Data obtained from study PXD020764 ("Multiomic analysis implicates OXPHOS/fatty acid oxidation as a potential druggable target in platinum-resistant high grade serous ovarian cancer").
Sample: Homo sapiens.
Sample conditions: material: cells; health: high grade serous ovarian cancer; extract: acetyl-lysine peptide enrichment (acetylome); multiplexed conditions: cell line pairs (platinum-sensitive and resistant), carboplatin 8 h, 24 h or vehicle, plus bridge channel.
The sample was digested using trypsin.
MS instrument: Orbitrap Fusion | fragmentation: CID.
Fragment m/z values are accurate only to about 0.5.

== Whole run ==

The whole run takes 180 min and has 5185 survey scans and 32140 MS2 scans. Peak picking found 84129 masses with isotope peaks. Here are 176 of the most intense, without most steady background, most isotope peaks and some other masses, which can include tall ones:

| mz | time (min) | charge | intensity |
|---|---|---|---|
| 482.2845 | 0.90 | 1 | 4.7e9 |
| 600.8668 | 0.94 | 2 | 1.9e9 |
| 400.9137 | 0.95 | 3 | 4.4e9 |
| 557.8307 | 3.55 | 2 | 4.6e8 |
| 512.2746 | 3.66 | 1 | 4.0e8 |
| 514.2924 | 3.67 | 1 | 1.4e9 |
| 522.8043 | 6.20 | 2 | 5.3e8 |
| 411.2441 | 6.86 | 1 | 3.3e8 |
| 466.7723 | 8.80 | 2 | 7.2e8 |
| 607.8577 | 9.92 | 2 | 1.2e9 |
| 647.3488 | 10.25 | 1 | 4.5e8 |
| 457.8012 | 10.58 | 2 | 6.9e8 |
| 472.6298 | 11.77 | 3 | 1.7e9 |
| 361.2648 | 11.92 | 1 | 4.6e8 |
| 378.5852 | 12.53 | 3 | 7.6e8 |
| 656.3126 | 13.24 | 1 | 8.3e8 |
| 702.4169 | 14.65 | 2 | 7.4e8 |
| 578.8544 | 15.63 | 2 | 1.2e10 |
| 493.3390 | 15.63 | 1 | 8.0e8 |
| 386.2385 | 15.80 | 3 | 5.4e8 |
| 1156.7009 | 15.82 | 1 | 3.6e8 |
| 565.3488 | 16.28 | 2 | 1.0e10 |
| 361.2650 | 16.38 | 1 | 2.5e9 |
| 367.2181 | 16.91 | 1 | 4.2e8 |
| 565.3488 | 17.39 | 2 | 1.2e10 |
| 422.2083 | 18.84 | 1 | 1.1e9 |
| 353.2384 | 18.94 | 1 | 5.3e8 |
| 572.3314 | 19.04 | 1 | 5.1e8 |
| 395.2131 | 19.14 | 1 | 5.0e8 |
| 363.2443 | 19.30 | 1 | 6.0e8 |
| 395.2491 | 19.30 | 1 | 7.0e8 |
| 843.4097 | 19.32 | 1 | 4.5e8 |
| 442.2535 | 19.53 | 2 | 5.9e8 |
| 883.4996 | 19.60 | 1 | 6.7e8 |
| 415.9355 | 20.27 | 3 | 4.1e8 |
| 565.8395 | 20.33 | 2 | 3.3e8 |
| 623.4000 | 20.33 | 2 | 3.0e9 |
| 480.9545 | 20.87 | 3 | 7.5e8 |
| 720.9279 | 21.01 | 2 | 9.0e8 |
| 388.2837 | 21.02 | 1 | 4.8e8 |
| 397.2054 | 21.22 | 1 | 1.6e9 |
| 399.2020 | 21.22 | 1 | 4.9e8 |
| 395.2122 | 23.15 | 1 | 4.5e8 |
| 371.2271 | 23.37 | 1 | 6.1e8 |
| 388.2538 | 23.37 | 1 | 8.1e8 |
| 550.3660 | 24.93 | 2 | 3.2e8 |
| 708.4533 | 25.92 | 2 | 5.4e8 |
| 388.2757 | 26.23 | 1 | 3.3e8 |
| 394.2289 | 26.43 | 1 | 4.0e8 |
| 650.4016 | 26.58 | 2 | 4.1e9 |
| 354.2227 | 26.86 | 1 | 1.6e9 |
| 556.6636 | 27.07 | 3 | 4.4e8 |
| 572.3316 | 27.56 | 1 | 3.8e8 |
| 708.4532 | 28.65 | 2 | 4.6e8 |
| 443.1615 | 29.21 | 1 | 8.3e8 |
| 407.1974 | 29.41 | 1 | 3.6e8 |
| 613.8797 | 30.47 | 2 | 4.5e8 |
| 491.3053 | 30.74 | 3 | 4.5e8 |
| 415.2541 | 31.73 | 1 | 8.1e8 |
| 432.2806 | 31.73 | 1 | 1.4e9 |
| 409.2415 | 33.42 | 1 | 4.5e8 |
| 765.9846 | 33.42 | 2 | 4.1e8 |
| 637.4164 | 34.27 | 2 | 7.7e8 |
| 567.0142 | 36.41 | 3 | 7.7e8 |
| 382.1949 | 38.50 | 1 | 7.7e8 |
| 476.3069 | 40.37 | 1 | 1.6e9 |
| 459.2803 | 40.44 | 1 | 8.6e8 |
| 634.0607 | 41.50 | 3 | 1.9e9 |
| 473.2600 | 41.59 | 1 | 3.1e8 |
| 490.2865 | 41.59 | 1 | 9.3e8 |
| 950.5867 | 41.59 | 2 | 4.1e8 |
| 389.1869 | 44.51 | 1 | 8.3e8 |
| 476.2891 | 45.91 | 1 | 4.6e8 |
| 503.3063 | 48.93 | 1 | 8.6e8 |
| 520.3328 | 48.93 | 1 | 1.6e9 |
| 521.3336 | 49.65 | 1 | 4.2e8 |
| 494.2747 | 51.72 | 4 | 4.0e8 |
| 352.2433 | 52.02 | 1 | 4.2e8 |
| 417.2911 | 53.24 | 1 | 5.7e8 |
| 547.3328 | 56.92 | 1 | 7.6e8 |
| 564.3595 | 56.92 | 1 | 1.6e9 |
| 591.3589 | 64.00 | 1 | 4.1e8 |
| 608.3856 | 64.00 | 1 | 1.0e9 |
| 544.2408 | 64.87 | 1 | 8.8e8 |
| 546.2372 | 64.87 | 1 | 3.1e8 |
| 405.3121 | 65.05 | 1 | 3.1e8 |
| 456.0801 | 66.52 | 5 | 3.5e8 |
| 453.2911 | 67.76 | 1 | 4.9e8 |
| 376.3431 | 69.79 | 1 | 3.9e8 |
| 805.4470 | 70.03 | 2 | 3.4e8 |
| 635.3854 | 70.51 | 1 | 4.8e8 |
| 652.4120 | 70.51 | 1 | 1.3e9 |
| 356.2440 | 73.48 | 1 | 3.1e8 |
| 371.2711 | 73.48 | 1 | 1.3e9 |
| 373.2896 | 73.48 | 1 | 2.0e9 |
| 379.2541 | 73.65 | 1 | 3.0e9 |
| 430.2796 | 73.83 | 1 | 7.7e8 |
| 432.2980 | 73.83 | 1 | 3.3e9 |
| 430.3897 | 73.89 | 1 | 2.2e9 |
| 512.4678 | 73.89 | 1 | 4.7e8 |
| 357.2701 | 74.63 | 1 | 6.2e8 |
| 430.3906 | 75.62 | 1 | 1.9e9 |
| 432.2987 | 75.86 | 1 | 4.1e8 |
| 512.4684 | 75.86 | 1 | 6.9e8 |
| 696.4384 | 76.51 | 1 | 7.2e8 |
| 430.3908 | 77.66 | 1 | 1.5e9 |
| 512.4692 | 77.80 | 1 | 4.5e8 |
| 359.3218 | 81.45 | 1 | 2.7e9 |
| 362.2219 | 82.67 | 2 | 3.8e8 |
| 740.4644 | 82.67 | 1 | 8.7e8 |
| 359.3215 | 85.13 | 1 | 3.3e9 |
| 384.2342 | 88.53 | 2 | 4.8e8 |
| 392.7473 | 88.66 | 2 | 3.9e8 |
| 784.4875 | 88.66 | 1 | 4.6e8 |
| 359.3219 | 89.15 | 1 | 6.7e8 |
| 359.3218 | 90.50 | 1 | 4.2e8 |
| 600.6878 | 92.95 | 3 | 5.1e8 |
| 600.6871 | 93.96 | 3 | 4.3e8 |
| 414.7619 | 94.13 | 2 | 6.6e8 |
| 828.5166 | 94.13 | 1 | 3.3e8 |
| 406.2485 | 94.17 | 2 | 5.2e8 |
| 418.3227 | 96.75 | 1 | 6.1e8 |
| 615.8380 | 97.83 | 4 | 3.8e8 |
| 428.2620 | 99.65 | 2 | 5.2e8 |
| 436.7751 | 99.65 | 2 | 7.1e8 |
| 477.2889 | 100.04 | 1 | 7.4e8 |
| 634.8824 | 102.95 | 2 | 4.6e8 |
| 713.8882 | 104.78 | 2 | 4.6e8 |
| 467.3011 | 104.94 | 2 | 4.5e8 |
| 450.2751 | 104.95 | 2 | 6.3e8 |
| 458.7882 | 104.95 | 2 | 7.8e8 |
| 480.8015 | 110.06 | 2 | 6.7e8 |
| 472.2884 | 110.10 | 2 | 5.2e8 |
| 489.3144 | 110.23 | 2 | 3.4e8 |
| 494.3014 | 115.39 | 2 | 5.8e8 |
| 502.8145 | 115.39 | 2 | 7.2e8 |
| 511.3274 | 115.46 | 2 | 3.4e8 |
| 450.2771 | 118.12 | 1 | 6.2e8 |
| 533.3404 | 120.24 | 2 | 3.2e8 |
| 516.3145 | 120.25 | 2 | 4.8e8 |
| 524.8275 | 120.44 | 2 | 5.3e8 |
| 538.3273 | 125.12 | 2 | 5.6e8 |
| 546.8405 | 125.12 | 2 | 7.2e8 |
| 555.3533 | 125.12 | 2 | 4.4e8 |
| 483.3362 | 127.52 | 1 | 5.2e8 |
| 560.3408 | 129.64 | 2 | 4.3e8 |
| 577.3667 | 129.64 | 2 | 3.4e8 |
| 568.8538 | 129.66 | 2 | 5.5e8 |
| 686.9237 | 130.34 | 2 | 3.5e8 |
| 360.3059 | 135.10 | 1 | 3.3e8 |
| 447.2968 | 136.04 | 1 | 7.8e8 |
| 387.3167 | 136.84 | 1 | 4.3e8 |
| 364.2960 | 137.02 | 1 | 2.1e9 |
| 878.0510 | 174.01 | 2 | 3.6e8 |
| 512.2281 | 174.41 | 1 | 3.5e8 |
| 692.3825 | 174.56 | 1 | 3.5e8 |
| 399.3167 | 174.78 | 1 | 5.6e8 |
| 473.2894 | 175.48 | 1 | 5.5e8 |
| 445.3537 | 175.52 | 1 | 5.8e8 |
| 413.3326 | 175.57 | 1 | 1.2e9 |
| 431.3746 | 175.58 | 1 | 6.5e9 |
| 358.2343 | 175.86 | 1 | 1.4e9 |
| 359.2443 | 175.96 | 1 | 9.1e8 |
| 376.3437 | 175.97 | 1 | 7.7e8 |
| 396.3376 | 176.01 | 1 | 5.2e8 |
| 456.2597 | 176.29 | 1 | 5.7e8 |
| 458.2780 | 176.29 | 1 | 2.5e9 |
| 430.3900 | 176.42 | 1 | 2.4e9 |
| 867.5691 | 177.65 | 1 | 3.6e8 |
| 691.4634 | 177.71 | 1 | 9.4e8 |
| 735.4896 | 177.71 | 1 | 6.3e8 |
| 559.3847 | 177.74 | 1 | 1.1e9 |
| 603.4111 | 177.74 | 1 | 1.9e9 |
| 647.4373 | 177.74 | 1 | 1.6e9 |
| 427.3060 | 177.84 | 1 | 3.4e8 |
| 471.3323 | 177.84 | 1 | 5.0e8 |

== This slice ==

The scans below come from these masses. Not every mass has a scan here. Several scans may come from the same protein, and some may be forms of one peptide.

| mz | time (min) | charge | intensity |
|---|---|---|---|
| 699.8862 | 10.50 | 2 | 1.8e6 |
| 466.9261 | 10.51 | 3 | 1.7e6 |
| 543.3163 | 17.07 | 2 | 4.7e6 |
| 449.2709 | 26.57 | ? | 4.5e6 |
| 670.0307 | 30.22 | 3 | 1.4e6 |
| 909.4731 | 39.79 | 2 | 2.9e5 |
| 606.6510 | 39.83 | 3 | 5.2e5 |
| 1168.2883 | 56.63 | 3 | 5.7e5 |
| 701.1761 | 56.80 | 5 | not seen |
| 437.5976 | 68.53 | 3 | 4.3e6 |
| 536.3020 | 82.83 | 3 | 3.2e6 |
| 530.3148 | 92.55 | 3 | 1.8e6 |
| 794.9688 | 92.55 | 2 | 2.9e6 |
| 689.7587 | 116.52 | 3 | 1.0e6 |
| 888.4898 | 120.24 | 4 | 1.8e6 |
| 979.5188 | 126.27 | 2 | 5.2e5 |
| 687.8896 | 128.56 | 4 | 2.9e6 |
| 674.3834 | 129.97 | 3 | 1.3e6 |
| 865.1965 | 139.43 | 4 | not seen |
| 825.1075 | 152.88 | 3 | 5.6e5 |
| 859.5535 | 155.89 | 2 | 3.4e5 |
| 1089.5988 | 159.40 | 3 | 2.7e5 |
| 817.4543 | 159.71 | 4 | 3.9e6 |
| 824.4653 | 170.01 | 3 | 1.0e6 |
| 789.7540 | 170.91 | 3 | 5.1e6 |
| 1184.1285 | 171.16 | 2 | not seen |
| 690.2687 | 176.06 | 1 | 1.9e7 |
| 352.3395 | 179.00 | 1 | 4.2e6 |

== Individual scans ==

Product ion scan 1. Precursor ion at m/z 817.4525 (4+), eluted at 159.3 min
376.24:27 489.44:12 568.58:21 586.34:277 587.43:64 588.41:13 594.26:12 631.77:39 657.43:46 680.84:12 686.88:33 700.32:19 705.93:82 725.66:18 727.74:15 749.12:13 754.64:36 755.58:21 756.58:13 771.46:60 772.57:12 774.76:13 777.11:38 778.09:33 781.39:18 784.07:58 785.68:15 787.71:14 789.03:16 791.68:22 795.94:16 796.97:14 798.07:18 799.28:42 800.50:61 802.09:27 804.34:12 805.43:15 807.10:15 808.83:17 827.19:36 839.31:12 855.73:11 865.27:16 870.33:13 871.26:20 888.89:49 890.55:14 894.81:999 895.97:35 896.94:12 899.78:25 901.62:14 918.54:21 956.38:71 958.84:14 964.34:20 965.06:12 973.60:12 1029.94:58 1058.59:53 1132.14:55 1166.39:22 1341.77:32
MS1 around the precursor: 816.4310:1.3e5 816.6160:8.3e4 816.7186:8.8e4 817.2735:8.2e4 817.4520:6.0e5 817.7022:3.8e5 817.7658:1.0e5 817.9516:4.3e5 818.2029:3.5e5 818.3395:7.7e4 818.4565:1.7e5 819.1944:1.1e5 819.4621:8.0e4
Peak identities: [(894.81, "b22^3+"), (586.34, "y3"), (705.93, "b17^3+"), (587.43, "y3 iso1"), (777.11, "b11^2+"), (376.24, "y1")]
Shortlist:
- [+229.1629]-SK[+229.1629]PFAFGNSSATGSLFGFSFNAPLK[+229.1629] - 99%

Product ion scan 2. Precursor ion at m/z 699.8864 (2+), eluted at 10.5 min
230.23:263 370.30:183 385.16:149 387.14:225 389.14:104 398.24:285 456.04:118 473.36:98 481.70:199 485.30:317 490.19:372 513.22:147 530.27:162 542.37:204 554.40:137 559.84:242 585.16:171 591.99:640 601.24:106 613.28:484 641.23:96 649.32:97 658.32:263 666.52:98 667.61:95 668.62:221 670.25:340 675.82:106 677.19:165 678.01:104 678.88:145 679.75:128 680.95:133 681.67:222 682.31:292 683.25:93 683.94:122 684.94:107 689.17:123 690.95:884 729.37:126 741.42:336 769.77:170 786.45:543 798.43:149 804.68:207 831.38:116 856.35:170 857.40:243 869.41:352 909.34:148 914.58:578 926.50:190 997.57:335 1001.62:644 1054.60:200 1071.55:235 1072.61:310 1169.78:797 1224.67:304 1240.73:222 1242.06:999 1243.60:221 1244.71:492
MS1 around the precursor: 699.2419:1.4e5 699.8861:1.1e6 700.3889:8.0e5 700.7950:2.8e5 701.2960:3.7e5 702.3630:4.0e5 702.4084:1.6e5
Peak identities: [(690.95, "precursor-H2O^2+"), (1001.62, "y12"), (914.58, "y11"), (786.45, "y9"), (613.28, "b5"), (869.41, "b9"), (670.25, "b6"), (741.42, "b7"), (997.57, "b11"), (485.30, "b3"), (1072.61, "y13"), (1224.67, "b13"), (398.24, "b2"), (658.32, "y7"), (857.40, "y10"), (542.37, "b4"), (1054.60, "b12"), (926.50, "b10"), (370.30, "a2"), (530.27, "y5"), (798.43, "b8"), (513.22, "y5-NH3"), (729.37, "y8"), (601.24, "y6"), (473.36, "y4")]
Shortlist:
- [+229.1629]-PASGAGAGAGAGK[+42.0106]R - 99%

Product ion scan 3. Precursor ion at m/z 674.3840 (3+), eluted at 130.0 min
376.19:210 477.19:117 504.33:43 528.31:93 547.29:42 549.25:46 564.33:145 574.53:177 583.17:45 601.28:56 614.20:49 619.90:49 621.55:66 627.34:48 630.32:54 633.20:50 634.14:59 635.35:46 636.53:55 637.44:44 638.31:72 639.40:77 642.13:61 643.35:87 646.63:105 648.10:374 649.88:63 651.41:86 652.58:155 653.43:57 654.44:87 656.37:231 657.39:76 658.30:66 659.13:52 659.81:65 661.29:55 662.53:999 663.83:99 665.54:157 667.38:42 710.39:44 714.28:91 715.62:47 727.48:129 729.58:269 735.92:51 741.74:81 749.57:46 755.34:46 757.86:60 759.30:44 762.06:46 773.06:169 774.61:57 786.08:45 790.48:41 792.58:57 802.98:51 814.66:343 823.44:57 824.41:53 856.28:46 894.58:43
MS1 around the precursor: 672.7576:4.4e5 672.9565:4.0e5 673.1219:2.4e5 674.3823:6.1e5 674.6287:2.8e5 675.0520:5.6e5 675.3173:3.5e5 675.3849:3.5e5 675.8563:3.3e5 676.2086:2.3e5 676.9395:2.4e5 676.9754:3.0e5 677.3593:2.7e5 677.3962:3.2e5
Peak identities: [(648.10, "b9^2+"), (814.66, "b12-H2O^2+"), (729.58, "b10^2+"), (376.19, "y1"), (574.53, "b8-H2O^2+"), (773.06, "b11^2+"), (564.33, "y3 or y8^2+"), (727.48, "y4"), (477.19, "y2"), (894.58, "b5")]
Shortlist:
- [+229.1629]-QLFLYLSAEYSTK[+229.1629] - 90%

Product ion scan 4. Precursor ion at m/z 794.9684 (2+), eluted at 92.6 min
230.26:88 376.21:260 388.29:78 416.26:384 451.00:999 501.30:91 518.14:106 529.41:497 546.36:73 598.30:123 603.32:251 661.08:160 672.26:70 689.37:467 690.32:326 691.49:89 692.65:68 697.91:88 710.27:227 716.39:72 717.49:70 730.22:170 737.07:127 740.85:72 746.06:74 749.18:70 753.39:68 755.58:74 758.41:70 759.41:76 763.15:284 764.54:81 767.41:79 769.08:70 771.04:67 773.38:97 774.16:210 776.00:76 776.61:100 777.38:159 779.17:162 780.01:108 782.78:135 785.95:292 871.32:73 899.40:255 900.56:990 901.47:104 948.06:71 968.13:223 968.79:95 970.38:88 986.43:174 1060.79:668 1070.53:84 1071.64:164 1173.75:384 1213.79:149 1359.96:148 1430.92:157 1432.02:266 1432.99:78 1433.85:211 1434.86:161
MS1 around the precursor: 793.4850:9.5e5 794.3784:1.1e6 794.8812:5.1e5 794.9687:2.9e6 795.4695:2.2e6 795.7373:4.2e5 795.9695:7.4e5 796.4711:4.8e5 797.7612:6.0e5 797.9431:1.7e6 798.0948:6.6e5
Peak identities: [(451.00, "y6^2+"), (900.56, "y6"), (1060.79, "y7"), (529.41, "b2"), (689.37, "b3"), (416.26, "b1"), (1173.75, "y8"), (785.95, "precursor-H2O^2+"), (376.21, "y1"), (899.40, "b5"), (603.32, "y3"), (986.43, "b6"), (1213.79, "b8"), (901.47, "y6 iso1"), (501.30, "a2"), (388.29, "a1"), (546.36, "y2"), (758.41, "a4")]
Shortlist:
- [+229.1629]-WLC[+57.0215]PLSGK[+42.0106]K[+229.1629] - 99%

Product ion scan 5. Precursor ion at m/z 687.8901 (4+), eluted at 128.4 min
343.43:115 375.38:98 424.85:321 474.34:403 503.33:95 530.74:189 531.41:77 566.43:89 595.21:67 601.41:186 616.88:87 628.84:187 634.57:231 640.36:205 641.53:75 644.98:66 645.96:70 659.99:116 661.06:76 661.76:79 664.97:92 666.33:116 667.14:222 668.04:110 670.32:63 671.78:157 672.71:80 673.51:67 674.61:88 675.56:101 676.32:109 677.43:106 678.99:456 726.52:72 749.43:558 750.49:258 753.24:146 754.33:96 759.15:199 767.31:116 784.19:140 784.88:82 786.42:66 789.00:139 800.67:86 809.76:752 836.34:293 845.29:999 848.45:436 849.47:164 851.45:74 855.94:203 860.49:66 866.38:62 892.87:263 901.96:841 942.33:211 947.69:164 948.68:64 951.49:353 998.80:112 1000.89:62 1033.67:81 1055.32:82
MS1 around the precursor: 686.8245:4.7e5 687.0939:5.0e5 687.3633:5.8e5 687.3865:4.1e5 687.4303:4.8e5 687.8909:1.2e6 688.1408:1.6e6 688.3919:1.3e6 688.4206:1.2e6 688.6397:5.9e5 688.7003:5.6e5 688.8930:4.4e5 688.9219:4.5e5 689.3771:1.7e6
Peak identities: [(845.29, "y15^2+"), (901.96, "y16^2+"), (809.76, "y14^2+"), (749.43, "b5"), (848.45, "b6"), (474.34, "b7^2+"), (951.49, "y17^2+"), (424.85, "b6^2+"), (750.49, "b5 iso1"), (640.36, "y5"), (759.15, "y13^2+"), (666.33, "y11^2+"), (998.80, "b17^2+"), (375.38, "y3 or b5^2+"), (503.33, "y4"), (1055.32, "b18^2+"), (641.53, "y5 iso1")]
Shortlist:
- [+229.1629]-GDYLAVVLATQGHTQVLIHQLSR - 99%

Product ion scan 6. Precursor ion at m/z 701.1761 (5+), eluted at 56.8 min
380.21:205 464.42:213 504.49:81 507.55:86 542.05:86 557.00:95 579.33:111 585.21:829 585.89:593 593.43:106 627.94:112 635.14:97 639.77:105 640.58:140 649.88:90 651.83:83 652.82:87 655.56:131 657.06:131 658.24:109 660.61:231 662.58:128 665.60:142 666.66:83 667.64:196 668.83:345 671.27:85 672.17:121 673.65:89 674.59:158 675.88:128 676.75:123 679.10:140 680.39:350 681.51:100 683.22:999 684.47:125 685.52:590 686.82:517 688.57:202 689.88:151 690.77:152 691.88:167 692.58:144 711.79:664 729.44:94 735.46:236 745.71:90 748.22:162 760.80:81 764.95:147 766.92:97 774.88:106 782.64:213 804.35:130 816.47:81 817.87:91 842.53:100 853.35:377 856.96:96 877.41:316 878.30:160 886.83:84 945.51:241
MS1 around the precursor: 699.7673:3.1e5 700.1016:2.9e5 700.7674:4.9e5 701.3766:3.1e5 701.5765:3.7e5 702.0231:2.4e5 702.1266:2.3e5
Peak identities: [(711.79, "y17^3+"), (685.52, "b11^2+"), (853.35, "y21^3+"), (877.41, "y13^2+"), (945.51, "b7")]
Shortlist:
- [+229.1629]-SSQQPSTPQQAPPGQPQQGTFVAHK[+42.0106]EIK[+229.1629] - 90%

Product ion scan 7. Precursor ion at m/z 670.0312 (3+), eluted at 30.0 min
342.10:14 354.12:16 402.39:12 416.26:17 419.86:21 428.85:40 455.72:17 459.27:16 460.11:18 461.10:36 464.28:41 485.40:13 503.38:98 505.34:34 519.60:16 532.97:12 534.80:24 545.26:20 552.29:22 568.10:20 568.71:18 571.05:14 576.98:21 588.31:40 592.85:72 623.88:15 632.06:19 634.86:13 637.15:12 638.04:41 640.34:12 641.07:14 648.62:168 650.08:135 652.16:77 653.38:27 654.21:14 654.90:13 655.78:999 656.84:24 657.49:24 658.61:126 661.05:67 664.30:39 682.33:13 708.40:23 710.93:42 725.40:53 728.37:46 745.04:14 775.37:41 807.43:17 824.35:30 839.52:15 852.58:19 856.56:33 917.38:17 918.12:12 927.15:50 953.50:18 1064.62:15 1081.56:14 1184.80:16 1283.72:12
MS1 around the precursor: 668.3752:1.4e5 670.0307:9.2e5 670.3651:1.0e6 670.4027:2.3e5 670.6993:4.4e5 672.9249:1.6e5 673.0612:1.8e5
Peak identities: [(503.38, "b3"), (592.85, "b9^2+"), (728.37, "b5"), (710.93, "b11^2+"), (775.37, "b12^2+"), (856.56, "b6")]
Shortlist:
- [+229.1629]-TATPQQAQEVHEK[+42.0106]LR selected as M+1 - 85%

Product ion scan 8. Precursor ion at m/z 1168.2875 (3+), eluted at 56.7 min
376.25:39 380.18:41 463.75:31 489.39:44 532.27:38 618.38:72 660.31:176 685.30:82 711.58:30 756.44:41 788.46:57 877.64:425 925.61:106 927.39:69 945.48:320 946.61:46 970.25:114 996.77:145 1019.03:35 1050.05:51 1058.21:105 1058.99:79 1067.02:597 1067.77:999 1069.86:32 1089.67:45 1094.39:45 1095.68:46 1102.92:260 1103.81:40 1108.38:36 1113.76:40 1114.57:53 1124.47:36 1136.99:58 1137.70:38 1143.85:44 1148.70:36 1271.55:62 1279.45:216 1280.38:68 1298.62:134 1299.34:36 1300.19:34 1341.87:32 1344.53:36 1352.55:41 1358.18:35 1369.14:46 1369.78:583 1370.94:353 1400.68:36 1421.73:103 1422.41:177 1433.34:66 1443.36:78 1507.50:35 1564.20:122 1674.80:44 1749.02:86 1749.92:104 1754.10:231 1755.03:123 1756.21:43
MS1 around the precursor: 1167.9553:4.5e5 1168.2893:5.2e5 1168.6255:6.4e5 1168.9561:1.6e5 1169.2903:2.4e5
Peak identities: [(1067.02, "y17^2+"), (1369.78, "b11"), (877.64, "y13^2+"), (1370.94, "b11 iso1"), (945.48, "b7"), (1102.92, "y18^2+"), (1754.10, "y13"), (1279.45, "y21^2+"), (660.31, "b4"), (996.77, "y6"), (1298.62, "b10"), (1755.03, "y13 iso1"), (1564.20, "b27^2+"), (970.25, "y15^2+"), (925.61, "y5"), (1058.21, "y17-H2O^2+"), (1749.92, "b15 iso1"), (1421.73, "y24^2+"), (1749.02, "b15"), (685.30, "b11^2+"), (618.38, "y3"), (788.46, "y4"), (1095.68, "y7"), (946.61, "b7 iso1"), (489.39, "y2"), (532.27, "b3"), (1400.68, "y10"), (1507.50, "b26^2+")]
Shortlist:
- [+229.1629]-SSQQPSTPQQAPPGQPQQGTFVAHK[+42.0106]EIK[+229.1629] selected as M+1 - 40%
- [+229.1629]-SSQQPSTPQQAPPGQ[+0.9840]PQQGTFVAHK[+42.0106]EIK[+229.1629] - 35%
- [+229.1629]-SSQQPSTPQQAPPGQPQQ[+0.9840]GTFVAHK[+42.0106]EIK[+229.1629] - 10%
- [+229.1629]-SSQQPSTPQQAPPGQPQ[+0.9840]QGTFVAHK[+42.0106]EIK[+229.1629] - 10%

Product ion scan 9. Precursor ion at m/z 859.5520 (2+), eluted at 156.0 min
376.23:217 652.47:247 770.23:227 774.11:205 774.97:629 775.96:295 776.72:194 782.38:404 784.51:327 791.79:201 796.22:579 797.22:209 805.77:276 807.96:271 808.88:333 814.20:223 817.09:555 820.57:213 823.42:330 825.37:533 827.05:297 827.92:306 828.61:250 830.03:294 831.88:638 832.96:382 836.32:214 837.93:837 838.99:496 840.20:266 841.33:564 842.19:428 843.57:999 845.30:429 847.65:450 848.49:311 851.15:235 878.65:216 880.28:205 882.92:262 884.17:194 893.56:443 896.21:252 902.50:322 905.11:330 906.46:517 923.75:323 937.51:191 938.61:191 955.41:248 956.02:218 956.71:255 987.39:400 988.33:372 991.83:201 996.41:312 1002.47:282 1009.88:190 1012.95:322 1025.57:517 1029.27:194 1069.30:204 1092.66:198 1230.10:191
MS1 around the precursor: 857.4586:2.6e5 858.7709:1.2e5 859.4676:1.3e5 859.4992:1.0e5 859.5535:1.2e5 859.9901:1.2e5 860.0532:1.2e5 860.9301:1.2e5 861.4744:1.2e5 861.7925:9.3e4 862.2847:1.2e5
Peak identities: [(825.37, "b5"), (893.56, "y5"), (652.47, "y3"), (376.23, "y1"), (938.61, "b6")]
Shortlist:
- [+229.1629]-QIQLLLQYLK[+229.1629] - 90%

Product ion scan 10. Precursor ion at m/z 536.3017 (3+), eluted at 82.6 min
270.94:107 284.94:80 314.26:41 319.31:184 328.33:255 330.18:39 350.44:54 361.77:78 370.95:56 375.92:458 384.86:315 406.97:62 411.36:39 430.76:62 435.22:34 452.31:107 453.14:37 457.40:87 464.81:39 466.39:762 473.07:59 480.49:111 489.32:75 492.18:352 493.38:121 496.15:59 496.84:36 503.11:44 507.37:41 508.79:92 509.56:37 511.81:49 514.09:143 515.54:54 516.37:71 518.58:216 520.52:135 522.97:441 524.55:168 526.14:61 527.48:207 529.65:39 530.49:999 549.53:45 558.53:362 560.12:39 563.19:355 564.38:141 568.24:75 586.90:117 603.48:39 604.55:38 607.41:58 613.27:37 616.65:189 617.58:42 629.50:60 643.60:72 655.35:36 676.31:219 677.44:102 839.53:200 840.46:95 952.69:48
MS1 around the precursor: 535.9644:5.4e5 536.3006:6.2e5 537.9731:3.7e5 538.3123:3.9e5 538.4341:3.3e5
Peak identities: [(530.49, "precursor-H2O^3+"), (466.39, "b6^2+"), (522.97, "b7^2+"), (558.53, "b8^2+"), (563.19, "y5"), (492.18, "y4"), (384.86, "b5^2+"), (328.33, "b4^2+"), (676.31, "y6"), (839.53, "y7"), (564.38, "y5 iso1"), (520.52, "y9^2+"), (493.38, "y4 iso1"), (586.90, "b9^2+"), (677.44, "y6 iso1"), (840.46, "y7 iso1"), (457.40, "b6-H2O^2+"), (284.94, "b3^2+"), (568.24, "b3"), (655.35, "b4"), (435.22, "y3")]
Shortlist:
- [+229.1629]-NSHSLYLAGIFR - 99%

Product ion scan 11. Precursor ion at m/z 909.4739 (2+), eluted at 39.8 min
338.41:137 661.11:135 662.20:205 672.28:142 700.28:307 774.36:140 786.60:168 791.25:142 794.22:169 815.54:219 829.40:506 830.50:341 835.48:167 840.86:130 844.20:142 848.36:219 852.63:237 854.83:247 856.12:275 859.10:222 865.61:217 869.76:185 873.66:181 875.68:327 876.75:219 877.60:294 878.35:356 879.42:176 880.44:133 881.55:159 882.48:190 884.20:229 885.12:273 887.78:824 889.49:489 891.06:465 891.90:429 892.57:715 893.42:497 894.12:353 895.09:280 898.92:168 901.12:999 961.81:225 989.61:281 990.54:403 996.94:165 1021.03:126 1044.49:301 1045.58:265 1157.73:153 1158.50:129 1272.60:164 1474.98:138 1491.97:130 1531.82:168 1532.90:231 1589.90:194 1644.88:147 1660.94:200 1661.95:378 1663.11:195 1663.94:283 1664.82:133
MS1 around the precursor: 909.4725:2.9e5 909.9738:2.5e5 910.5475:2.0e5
Peak identities: [(829.40, "b6"), (830.50, "b6 iso1"), (700.28, "b5"), (1044.49, "b8"), (989.61, "y8"), (1531.82, "y13"), (1157.73, "b9"), (672.28, "a5"), (774.36, "y6"), (661.11, "y5")]
Shortlist:
- [+229.1629]-GPTSQESQLNAMK[+42.0106]R - 90%

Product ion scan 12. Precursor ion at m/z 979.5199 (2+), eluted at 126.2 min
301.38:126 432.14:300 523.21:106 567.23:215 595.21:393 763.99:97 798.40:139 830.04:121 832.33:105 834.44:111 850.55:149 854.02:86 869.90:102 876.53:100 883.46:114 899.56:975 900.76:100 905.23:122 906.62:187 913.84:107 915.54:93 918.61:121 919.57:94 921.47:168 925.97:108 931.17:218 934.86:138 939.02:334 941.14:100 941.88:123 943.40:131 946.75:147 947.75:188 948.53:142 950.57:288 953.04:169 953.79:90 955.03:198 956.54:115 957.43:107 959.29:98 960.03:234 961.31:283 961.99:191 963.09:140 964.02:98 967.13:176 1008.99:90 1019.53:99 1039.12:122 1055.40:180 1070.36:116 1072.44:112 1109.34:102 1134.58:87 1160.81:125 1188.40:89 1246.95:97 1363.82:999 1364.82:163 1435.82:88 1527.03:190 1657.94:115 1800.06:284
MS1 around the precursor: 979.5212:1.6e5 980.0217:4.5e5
Peak identities: [(1363.82, "y9"), (595.21, "b3"), (432.14, "b2"), (567.23, "a3"), (1527.03, "y10"), (1364.82, "y9 iso1"), (850.55, "b6"), (798.40, "y4"), (301.38, "b1"), (1160.81, "b8"), (1657.94, "y11"), (523.21, "y2"), (763.99, "y10^2+"), (1435.82, "b10")]
Shortlist:
- [+229.1629]-AMYPGTFYFQFK[+229.1629] - 99%

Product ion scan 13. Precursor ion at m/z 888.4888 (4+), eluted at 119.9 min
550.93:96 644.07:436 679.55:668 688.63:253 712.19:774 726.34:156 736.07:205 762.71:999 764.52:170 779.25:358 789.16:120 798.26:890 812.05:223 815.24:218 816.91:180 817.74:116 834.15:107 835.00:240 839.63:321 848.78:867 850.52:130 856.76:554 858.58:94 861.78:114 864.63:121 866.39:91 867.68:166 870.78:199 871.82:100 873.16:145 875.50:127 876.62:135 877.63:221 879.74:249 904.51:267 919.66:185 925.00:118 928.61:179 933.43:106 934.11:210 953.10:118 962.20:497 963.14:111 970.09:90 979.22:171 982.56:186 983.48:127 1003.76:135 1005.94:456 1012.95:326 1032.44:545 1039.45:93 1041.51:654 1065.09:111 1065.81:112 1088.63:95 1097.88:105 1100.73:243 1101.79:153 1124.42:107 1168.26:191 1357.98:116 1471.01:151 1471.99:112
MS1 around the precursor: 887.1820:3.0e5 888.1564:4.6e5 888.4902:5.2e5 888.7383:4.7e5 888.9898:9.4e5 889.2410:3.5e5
Peak identities: [(762.71, "y11^2+"), (798.26, "y12^2+"), (848.78, "y13^2+"), (712.19, "y10^2+"), (1041.51, "y17^2+"), (962.20, "y15^2+"), (644.07, "b9^2+"), (1012.95, "y16^2+"), (904.51, "b6"), (1100.73, "b8"), (928.61, "b15^2+"), (979.22, "b16^2+"), (1101.79, "b8 iso1"), (1471.01, "b11"), (1357.98, "b10"), (1471.99, "b11 iso1"), (1065.09, "b18^2+"), (933.43, "y14^2+"), (1097.88, "y18^2+")]
Shortlist:
- [+229.1629]-VVLAYEPVWAIGTGK[+42.0106]TATPQQAQEVHEK[+229.1629] - 99%

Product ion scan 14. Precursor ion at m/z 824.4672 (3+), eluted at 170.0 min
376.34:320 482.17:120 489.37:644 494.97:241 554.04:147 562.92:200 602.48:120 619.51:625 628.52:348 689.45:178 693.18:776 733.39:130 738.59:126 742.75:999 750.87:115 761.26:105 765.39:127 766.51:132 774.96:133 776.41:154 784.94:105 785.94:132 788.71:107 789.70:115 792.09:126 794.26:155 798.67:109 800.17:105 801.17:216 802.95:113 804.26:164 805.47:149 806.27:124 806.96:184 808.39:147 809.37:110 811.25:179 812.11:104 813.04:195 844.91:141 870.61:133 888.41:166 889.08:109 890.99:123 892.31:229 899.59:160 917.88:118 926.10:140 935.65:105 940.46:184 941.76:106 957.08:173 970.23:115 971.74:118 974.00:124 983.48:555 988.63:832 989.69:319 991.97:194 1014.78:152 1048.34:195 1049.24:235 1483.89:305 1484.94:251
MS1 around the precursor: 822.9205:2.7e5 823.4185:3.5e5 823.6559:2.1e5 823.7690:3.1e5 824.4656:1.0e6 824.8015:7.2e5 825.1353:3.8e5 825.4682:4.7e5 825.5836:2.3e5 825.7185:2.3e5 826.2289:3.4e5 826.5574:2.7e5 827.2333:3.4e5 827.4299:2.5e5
Peak identities: [(742.75, "b10^2+"), (988.63, "y7"), (693.18, "b9^2+"), (489.37, "y2"), (619.51, "b8-H2O^2+"), (628.52, "b8^2+"), (376.34, "y1"), (989.69, "y7 iso1"), (1483.89, "b10"), (1484.94, "b10 iso1"), (494.97, "y7^2+"), (892.31, "b13^2+"), (991.97, "b15^2+"), (940.46, "b5"), (689.45, "y4"), (776.41, "y5"), (766.51, "y12^2+"), (733.39, "b10-H2O^2+"), (602.48, "y3"), (935.65, "b14^2+")]
Shortlist:
- [+229.1629]-TWFYITTIEVPDSSILK[+229.1629] - 90%

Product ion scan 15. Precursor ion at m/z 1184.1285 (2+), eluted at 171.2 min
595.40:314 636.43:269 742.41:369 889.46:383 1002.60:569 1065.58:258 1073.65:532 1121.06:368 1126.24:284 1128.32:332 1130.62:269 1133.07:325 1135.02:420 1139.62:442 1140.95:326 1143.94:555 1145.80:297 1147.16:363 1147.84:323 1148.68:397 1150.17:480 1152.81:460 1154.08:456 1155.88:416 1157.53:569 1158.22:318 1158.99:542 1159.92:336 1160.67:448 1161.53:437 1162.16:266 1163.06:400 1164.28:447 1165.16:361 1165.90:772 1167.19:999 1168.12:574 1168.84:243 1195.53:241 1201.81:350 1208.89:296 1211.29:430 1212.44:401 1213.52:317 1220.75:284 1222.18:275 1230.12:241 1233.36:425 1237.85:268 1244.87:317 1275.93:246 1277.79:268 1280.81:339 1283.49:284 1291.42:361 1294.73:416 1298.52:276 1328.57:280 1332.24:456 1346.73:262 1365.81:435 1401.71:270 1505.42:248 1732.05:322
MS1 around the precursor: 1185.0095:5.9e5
Peak identities: [(1002.60, "b6"), (1073.65, "b7"), (1365.81, "y10"), (1294.73, "y9"), (889.46, "b5"), (742.41, "b4"), (1201.81, "b8"), (1732.05, "b13"), (595.40, "b3"), (636.43, "y3"), (1277.79, "y9-NH3"), (1065.58, "y7")]
Shortlist:
- [+229.1629]-SMFFFLAQTEQGDIFK[+229.1629] - 99%

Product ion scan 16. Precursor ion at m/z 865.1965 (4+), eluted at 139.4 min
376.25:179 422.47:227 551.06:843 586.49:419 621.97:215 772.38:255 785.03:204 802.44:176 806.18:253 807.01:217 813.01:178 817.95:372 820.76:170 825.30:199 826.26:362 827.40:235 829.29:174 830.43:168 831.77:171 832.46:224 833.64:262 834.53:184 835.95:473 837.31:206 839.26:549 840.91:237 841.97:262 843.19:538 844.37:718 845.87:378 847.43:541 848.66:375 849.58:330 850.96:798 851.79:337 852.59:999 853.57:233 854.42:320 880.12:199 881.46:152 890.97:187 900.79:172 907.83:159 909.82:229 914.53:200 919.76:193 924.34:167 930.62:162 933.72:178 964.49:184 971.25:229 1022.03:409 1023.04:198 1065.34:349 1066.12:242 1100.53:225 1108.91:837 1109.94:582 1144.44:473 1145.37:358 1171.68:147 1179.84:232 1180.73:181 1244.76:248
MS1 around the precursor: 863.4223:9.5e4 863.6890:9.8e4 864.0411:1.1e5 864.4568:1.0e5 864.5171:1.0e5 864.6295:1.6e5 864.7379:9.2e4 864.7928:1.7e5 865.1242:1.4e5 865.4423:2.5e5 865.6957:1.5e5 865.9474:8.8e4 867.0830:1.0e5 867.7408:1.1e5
Peak identities: [(1108.91, "y19^2+"), (1144.44, "y20^2+"), (1022.03, "y17^2+"), (1065.34, "y18^2+"), (772.38, "b4"), (1179.84, "y21^2+"), (1100.53, "b7"), (785.03, "y13^2+"), (880.12, "b14^2+"), (964.49, "y16^2+"), (1171.68, "b8")]
Shortlist:
- [+229.1629]-WINEAQEAASSDNIMVQYHALGVLYHLR - 90%

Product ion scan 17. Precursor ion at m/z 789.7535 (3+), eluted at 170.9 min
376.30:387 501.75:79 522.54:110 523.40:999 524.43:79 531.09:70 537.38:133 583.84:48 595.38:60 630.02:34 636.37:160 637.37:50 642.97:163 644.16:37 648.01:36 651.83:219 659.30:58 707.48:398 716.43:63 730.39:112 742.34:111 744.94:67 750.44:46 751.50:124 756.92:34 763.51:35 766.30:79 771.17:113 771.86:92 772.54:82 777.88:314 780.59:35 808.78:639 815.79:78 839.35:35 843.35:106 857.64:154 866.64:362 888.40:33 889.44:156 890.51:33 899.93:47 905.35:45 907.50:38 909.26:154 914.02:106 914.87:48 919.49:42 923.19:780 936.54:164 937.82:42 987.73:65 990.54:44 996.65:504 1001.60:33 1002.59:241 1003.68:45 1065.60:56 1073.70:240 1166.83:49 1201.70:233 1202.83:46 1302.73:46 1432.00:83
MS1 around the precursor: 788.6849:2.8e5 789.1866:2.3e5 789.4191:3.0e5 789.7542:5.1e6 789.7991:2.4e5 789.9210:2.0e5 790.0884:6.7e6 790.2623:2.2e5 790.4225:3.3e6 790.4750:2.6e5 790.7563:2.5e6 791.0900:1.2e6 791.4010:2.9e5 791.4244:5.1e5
Same neutral mass as scan 15, at another charge and at about the same time. The peaks in common include that scan's b3, b4, b5, b6, b7, b8, y3 and y7.
Peak identities: [(523.40, "y2"), (923.19, "b14^2+"), (808.78, "b12^2+"), (996.65, "b15^2+"), (707.48, "b10-H2O^2+"), (376.30, "y1"), (866.64, "b13^2+"), (1002.59, "b6"), (1073.70, "b7"), (1201.70, "b8"), (651.83, "b9^2+"), (936.54, "y6"), (642.97, "b9-H2O^2+"), (636.37, "y3"), (889.44, "b5"), (857.64, "b13-H2O^2+"), (537.38, "b7^2+"), (751.50, "y4"), (742.34, "b4"), (914.02, "b14-H2O^2+"), (524.43, "y2 iso1"), (716.43, "b10^2+"), (595.38, "b3"), (1065.60, "y7"), (637.37, "y3 iso1"), (583.84, "y8^2+"), (1302.73, "b9"), (1202.83, "b8 iso1"), (1003.68, "b6 iso1"), (919.49, "y6-NH3"), (648.01, "y9^2+"), (780.59, "b11^2+"), (890.51, "b5 iso1")]
Shortlist:
- [+229.1629]-SMFFFLAQTEQGDIFK[+229.1629] - 99%

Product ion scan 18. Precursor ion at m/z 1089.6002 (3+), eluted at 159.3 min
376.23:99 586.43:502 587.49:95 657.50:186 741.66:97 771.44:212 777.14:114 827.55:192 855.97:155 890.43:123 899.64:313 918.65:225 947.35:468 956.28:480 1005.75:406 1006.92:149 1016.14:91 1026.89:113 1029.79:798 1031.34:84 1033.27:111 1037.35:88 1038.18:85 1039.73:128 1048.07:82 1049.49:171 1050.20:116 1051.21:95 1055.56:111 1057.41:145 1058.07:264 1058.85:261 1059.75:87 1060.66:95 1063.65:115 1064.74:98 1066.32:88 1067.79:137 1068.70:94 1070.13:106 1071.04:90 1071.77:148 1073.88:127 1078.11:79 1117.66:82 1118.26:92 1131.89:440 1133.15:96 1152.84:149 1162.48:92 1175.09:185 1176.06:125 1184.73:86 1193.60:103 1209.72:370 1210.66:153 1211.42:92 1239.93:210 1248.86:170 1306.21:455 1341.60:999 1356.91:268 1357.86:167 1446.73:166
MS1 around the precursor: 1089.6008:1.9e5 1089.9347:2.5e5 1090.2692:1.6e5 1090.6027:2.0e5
The same neutral mass as scan 1, in a different charge state and at about the same time. Recurring here: that scan's b11^2+, y1 and y3.
Peak identities: [(1341.60, "b22^2+"), (1029.79, "b16^2+"), (586.43, "y3"), (956.28, "b15^2+"), (947.35, "b15-H2O^2+"), (1131.89, "b18^2+"), (1005.75, "y7"), (1209.72, "y9"), (899.64, "b14^2+"), (1356.91, "y10"), (1058.07, "b17^2+"), (918.65, "y6 or b4"), (771.44, "y5"), (1239.93, "b20-H2O^2+ or y22-H2O^2+"), (827.55, "b12^2+"), (657.50, "y4"), (1175.09, "y21^2+ or b19^2+"), (1248.86, "y22^2+ or b20^2+"), (1357.86, "y10 iso1"), (855.97, "b13^2+"), (1210.66, "y9 iso1"), (1006.92, "y7 iso1"), (1152.84, "y8"), (777.14, "b11^2+"), (376.23, "y1"), (741.66, "b10^2+"), (587.49, "y3 iso1"), (1066.32, "y19^2+")]
Shortlist:
- [+229.1629]-SK[+229.1629]PFAFGNSSATGSLFGFSFNAPLK[+229.1629] - 99%

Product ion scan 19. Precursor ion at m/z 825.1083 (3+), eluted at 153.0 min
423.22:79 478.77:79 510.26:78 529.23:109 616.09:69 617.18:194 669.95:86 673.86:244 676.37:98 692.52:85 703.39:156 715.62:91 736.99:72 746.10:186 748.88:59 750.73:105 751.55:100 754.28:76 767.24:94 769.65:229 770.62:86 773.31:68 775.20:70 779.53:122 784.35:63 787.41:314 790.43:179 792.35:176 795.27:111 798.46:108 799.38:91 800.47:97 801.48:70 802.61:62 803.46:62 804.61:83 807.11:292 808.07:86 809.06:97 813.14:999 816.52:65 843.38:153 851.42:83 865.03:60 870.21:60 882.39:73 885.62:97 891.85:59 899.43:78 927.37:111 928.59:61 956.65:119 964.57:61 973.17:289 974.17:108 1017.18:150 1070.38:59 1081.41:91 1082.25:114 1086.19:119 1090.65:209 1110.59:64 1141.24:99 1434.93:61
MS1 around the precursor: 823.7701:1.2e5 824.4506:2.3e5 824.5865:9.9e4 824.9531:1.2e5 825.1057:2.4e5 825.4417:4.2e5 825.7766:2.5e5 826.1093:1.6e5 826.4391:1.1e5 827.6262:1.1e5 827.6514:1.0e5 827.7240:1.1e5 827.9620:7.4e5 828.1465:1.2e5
Peak identities: [(807.11, "y13-H2O^2+"), (973.17, "b15^2+"), (1090.65, "y8"), (790.43, "y6"), (843.38, "b6"), (1086.19, "b17^2+"), (956.65, "b7"), (927.37, "y7"), (529.23, "y4"), (1141.24, "b18-H2O^2+"), (676.37, "y5"), (715.62, "b5"), (692.52, "b11^2+"), (899.43, "b14^2+"), (773.31, "y6-NH3")]
Shortlist:
- [+229.1629]-TDVAVQIISNIYHNFPEQR - 99%

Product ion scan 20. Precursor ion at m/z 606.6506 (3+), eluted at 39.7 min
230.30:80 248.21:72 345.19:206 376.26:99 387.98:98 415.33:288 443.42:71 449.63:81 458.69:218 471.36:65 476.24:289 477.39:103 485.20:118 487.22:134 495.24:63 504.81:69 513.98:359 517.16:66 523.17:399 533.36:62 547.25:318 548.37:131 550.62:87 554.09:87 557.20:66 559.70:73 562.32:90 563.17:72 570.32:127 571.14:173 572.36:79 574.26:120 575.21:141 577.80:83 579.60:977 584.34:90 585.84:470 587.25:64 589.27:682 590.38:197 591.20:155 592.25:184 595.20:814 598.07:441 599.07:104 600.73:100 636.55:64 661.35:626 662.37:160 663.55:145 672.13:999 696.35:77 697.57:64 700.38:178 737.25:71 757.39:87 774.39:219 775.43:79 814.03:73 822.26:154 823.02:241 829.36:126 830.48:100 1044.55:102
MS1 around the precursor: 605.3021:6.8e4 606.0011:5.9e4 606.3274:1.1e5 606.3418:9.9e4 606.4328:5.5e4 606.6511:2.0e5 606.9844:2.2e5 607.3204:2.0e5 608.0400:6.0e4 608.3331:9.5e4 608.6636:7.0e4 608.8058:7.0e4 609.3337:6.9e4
Same neutral mass as scan 11, at another charge and at about the same time. Shared peaks include that scan's b5, b6, b8, y5 and y6.
Peak identities: [(672.13, "b11^2+"), (579.60, "b9^2+"), (661.35, "y5"), (523.17, "b8^2+"), (513.98, "b8-H2O^2+"), (547.25, "y4"), (476.24, "y3"), (774.39, "y6"), (458.69, "b7^2+"), (345.19, "y2"), (700.38, "b5"), (662.37, "y5 iso1"), (822.26, "b13^2+"), (548.37, "y4 iso1"), (570.32, "b9-H2O^2+"), (829.36, "b6"), (485.20, "b3"), (477.39, "y3 iso1"), (1044.55, "b8"), (600.73, "precursor-H2O^3+"), (757.39, "y6-NH3 or y13-H2O^2+"), (775.43, "y6 iso1"), (559.70, "y9^2+"), (737.25, "b12^2+"), (636.55, "b10^2+"), (495.24, "y8^2+")]
Shortlist:
- [+229.1629]-GPTSQESQLNAMK[+42.0106]R - 99%

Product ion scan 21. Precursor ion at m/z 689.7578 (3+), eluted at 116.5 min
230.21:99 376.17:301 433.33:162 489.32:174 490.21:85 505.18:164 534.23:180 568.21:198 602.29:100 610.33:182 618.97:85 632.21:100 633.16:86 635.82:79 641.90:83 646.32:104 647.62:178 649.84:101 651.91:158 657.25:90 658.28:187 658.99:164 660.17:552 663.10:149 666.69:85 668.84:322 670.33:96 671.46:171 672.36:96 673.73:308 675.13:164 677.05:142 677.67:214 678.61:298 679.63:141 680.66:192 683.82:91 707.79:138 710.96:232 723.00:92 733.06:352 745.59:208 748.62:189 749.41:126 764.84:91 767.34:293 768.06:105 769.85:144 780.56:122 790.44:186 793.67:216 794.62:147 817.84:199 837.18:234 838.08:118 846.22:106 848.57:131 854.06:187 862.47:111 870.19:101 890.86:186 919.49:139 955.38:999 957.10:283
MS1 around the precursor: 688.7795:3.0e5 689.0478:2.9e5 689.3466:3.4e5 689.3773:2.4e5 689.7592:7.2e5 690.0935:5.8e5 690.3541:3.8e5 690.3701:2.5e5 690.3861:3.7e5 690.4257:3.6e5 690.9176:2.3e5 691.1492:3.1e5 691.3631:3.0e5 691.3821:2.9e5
Peak identities: [(660.17, "b8^2+"), (733.06, "y9^2+"), (376.17, "y1"), (710.96, "b9^2+"), (748.62, "y5"), (534.23, "y3"), (647.62, "y4"), (433.33, "y2"), (862.47, "y11^2+")]
Shortlist:
- [+229.1629]-GGMQIFVK[+229.1629]TLTGK[+229.1629] - 80%

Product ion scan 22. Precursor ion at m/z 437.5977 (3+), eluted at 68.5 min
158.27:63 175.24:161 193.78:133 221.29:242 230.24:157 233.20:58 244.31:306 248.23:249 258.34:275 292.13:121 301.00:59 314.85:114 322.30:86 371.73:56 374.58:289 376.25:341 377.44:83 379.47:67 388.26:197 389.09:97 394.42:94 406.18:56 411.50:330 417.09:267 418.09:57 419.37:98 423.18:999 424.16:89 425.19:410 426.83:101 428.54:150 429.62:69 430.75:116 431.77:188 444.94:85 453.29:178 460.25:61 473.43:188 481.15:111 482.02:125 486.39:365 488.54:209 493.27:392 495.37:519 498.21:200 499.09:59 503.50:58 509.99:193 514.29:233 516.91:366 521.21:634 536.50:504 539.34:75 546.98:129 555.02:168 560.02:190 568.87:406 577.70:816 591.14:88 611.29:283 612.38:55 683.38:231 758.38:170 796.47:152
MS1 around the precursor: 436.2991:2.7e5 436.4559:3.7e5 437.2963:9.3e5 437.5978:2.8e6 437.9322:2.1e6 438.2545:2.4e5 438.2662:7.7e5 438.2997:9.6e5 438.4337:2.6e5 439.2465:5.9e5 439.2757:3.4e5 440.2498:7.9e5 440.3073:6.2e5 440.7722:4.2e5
Peak identities: [(423.18, "y3"), (495.37, "b6^2+"), (536.50, "y4"), (568.87, "b7^2+"), (486.39, "b6-H2O^2+"), (611.29, "b3-NH3"), (258.34, "b2^2+"), (683.38, "y5"), (498.21, "b2-NH3"), (388.26, "b4^2+"), (560.02, "b7-H2O^2+"), (431.77, "precursor-H2O^3+"), (175.24, "y1"), (796.47, "y6"), (193.78, "b1^2+"), (314.85, "b3^2+"), (424.16, "y3 iso1"), (322.30, "y2"), (444.94, "b5^2+"), (379.47, "b4-H2O^2+"), (499.09, "b2-NH3 iso1"), (406.18, "y3-NH3"), (612.38, "b3-NH3 iso1")]
Shortlist:
- [+229.1629]-REIFITFR - 99%

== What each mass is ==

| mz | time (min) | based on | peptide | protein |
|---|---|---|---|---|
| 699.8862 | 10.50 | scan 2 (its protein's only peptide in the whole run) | [+229.1629]-PASGAGAGAGAGK[+42.0106]R | RRP9 (rests on one peptide) |
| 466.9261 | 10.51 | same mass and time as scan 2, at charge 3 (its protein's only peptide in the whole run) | [+229.1629]-PASGAGAGAGAGK[+42.0106]R | RRP9 (rests on one peptide) |
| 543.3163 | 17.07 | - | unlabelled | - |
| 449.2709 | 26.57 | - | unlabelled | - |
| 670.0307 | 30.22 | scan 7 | [+229.1629]-TATPQQAQEVHEK[+42.0106]LR selected as M+1 | TPI1 |
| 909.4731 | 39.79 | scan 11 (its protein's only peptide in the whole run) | [+229.1629]-GPTSQESQLNAMK[+42.0106]R | INTS12 (rests on one peptide) |
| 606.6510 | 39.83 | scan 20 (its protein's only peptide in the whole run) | [+229.1629]-GPTSQESQLNAMK[+42.0106]R | INTS12 (rests on one peptide) |
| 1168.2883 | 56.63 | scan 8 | [+229.1629]-SSQQPSTPQQAPPGQPQQGTFVAHK[+42.0106]EIK[+229.1629] selected as M+1 (uncertain) | ZC3H18 |
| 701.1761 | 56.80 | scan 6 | [+229.1629]-SSQQPSTPQQAPPGQPQQGTFVAHK[+42.0106]EIK[+229.1629] | ZC3H18 |
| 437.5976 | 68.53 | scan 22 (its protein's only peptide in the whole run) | [+229.1629]-REIFITFR | DNAJA3 (rests on one peptide) |
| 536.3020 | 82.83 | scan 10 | [+229.1629]-NSHSLYLAGIFR | COPG2 |
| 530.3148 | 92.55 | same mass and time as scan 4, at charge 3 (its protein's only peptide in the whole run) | [+229.1629]-WLC[+57.0215]PLSGK[+42.0106]K[+229.1629] | SRRT (rests on one peptide) |
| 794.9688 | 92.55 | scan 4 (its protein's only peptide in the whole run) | [+229.1629]-WLC[+57.0215]PLSGK[+42.0106]K[+229.1629] | SRRT (rests on one peptide) |
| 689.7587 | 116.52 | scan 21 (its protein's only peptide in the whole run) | [+229.1629]-GGMQIFVK[+229.1629]TLTGK[+229.1629] (uncertain) | UBC (or a close relative), if the peptide is right (rests on one peptide) |
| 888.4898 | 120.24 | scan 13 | [+229.1629]-VVLAYEPVWAIGTGK[+42.0106]TATPQQAQEVHEK[+229.1629] | TPI1 |
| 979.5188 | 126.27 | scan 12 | [+229.1629]-AMYPGTFYFQFK[+229.1629] | APOBEC3C |
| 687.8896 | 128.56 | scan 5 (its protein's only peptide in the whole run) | [+229.1629]-GDYLAVVLATQGHTQVLIHQLSR | BOP1 (rests on one peptide) |
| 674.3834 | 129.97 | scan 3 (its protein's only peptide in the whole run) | [+229.1629]-QLFLYLSAEYSTK[+229.1629] | SPCS3 (rests on one peptide) |
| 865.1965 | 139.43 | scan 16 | [+229.1629]-WINEAQEAASSDNIMVQYHALGVLYHLR | COPG2 |
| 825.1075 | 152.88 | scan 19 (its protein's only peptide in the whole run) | [+229.1629]-TDVAVQIISNIYHNFPEQR | AQR (rests on one peptide) |
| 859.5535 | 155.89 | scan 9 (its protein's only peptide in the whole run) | [+229.1629]-QIQLLLQYLK[+229.1629] | INTS7 (rests on one peptide) |
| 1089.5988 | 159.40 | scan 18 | [+229.1629]-SK[+229.1629]PFAFGNSSATGSLFGFSFNAPLK[+229.1629] | RANBP2 (or a close relative) |
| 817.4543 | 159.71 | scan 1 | [+229.1629]-SK[+229.1629]PFAFGNSSATGSLFGFSFNAPLK[+229.1629] | RANBP2 (or a close relative) |
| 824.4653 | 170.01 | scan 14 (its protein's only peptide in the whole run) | [+229.1629]-TWFYITTIEVPDSSILK[+229.1629] | DENND10 (rests on one peptide) |
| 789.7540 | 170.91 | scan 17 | [+229.1629]-SMFFFLAQTEQGDIFK[+229.1629] | SF3B3 |
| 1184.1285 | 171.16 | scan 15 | [+229.1629]-SMFFFLAQTEQGDIFK[+229.1629] | SF3B3 |
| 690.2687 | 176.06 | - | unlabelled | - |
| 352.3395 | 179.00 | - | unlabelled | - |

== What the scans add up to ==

- Scans 7 and 13: 2 peptides of Triosephosphate isomerase (TPI1, P60174). These scans cover residues 161-190 of its 249 residues.
- Scans 10 and 16: 2 peptides of Coatomer subunit gamma-2 (COPG2, Q9UBF2). These scans cover residues 177-204 and 821-832 of its 871 residues.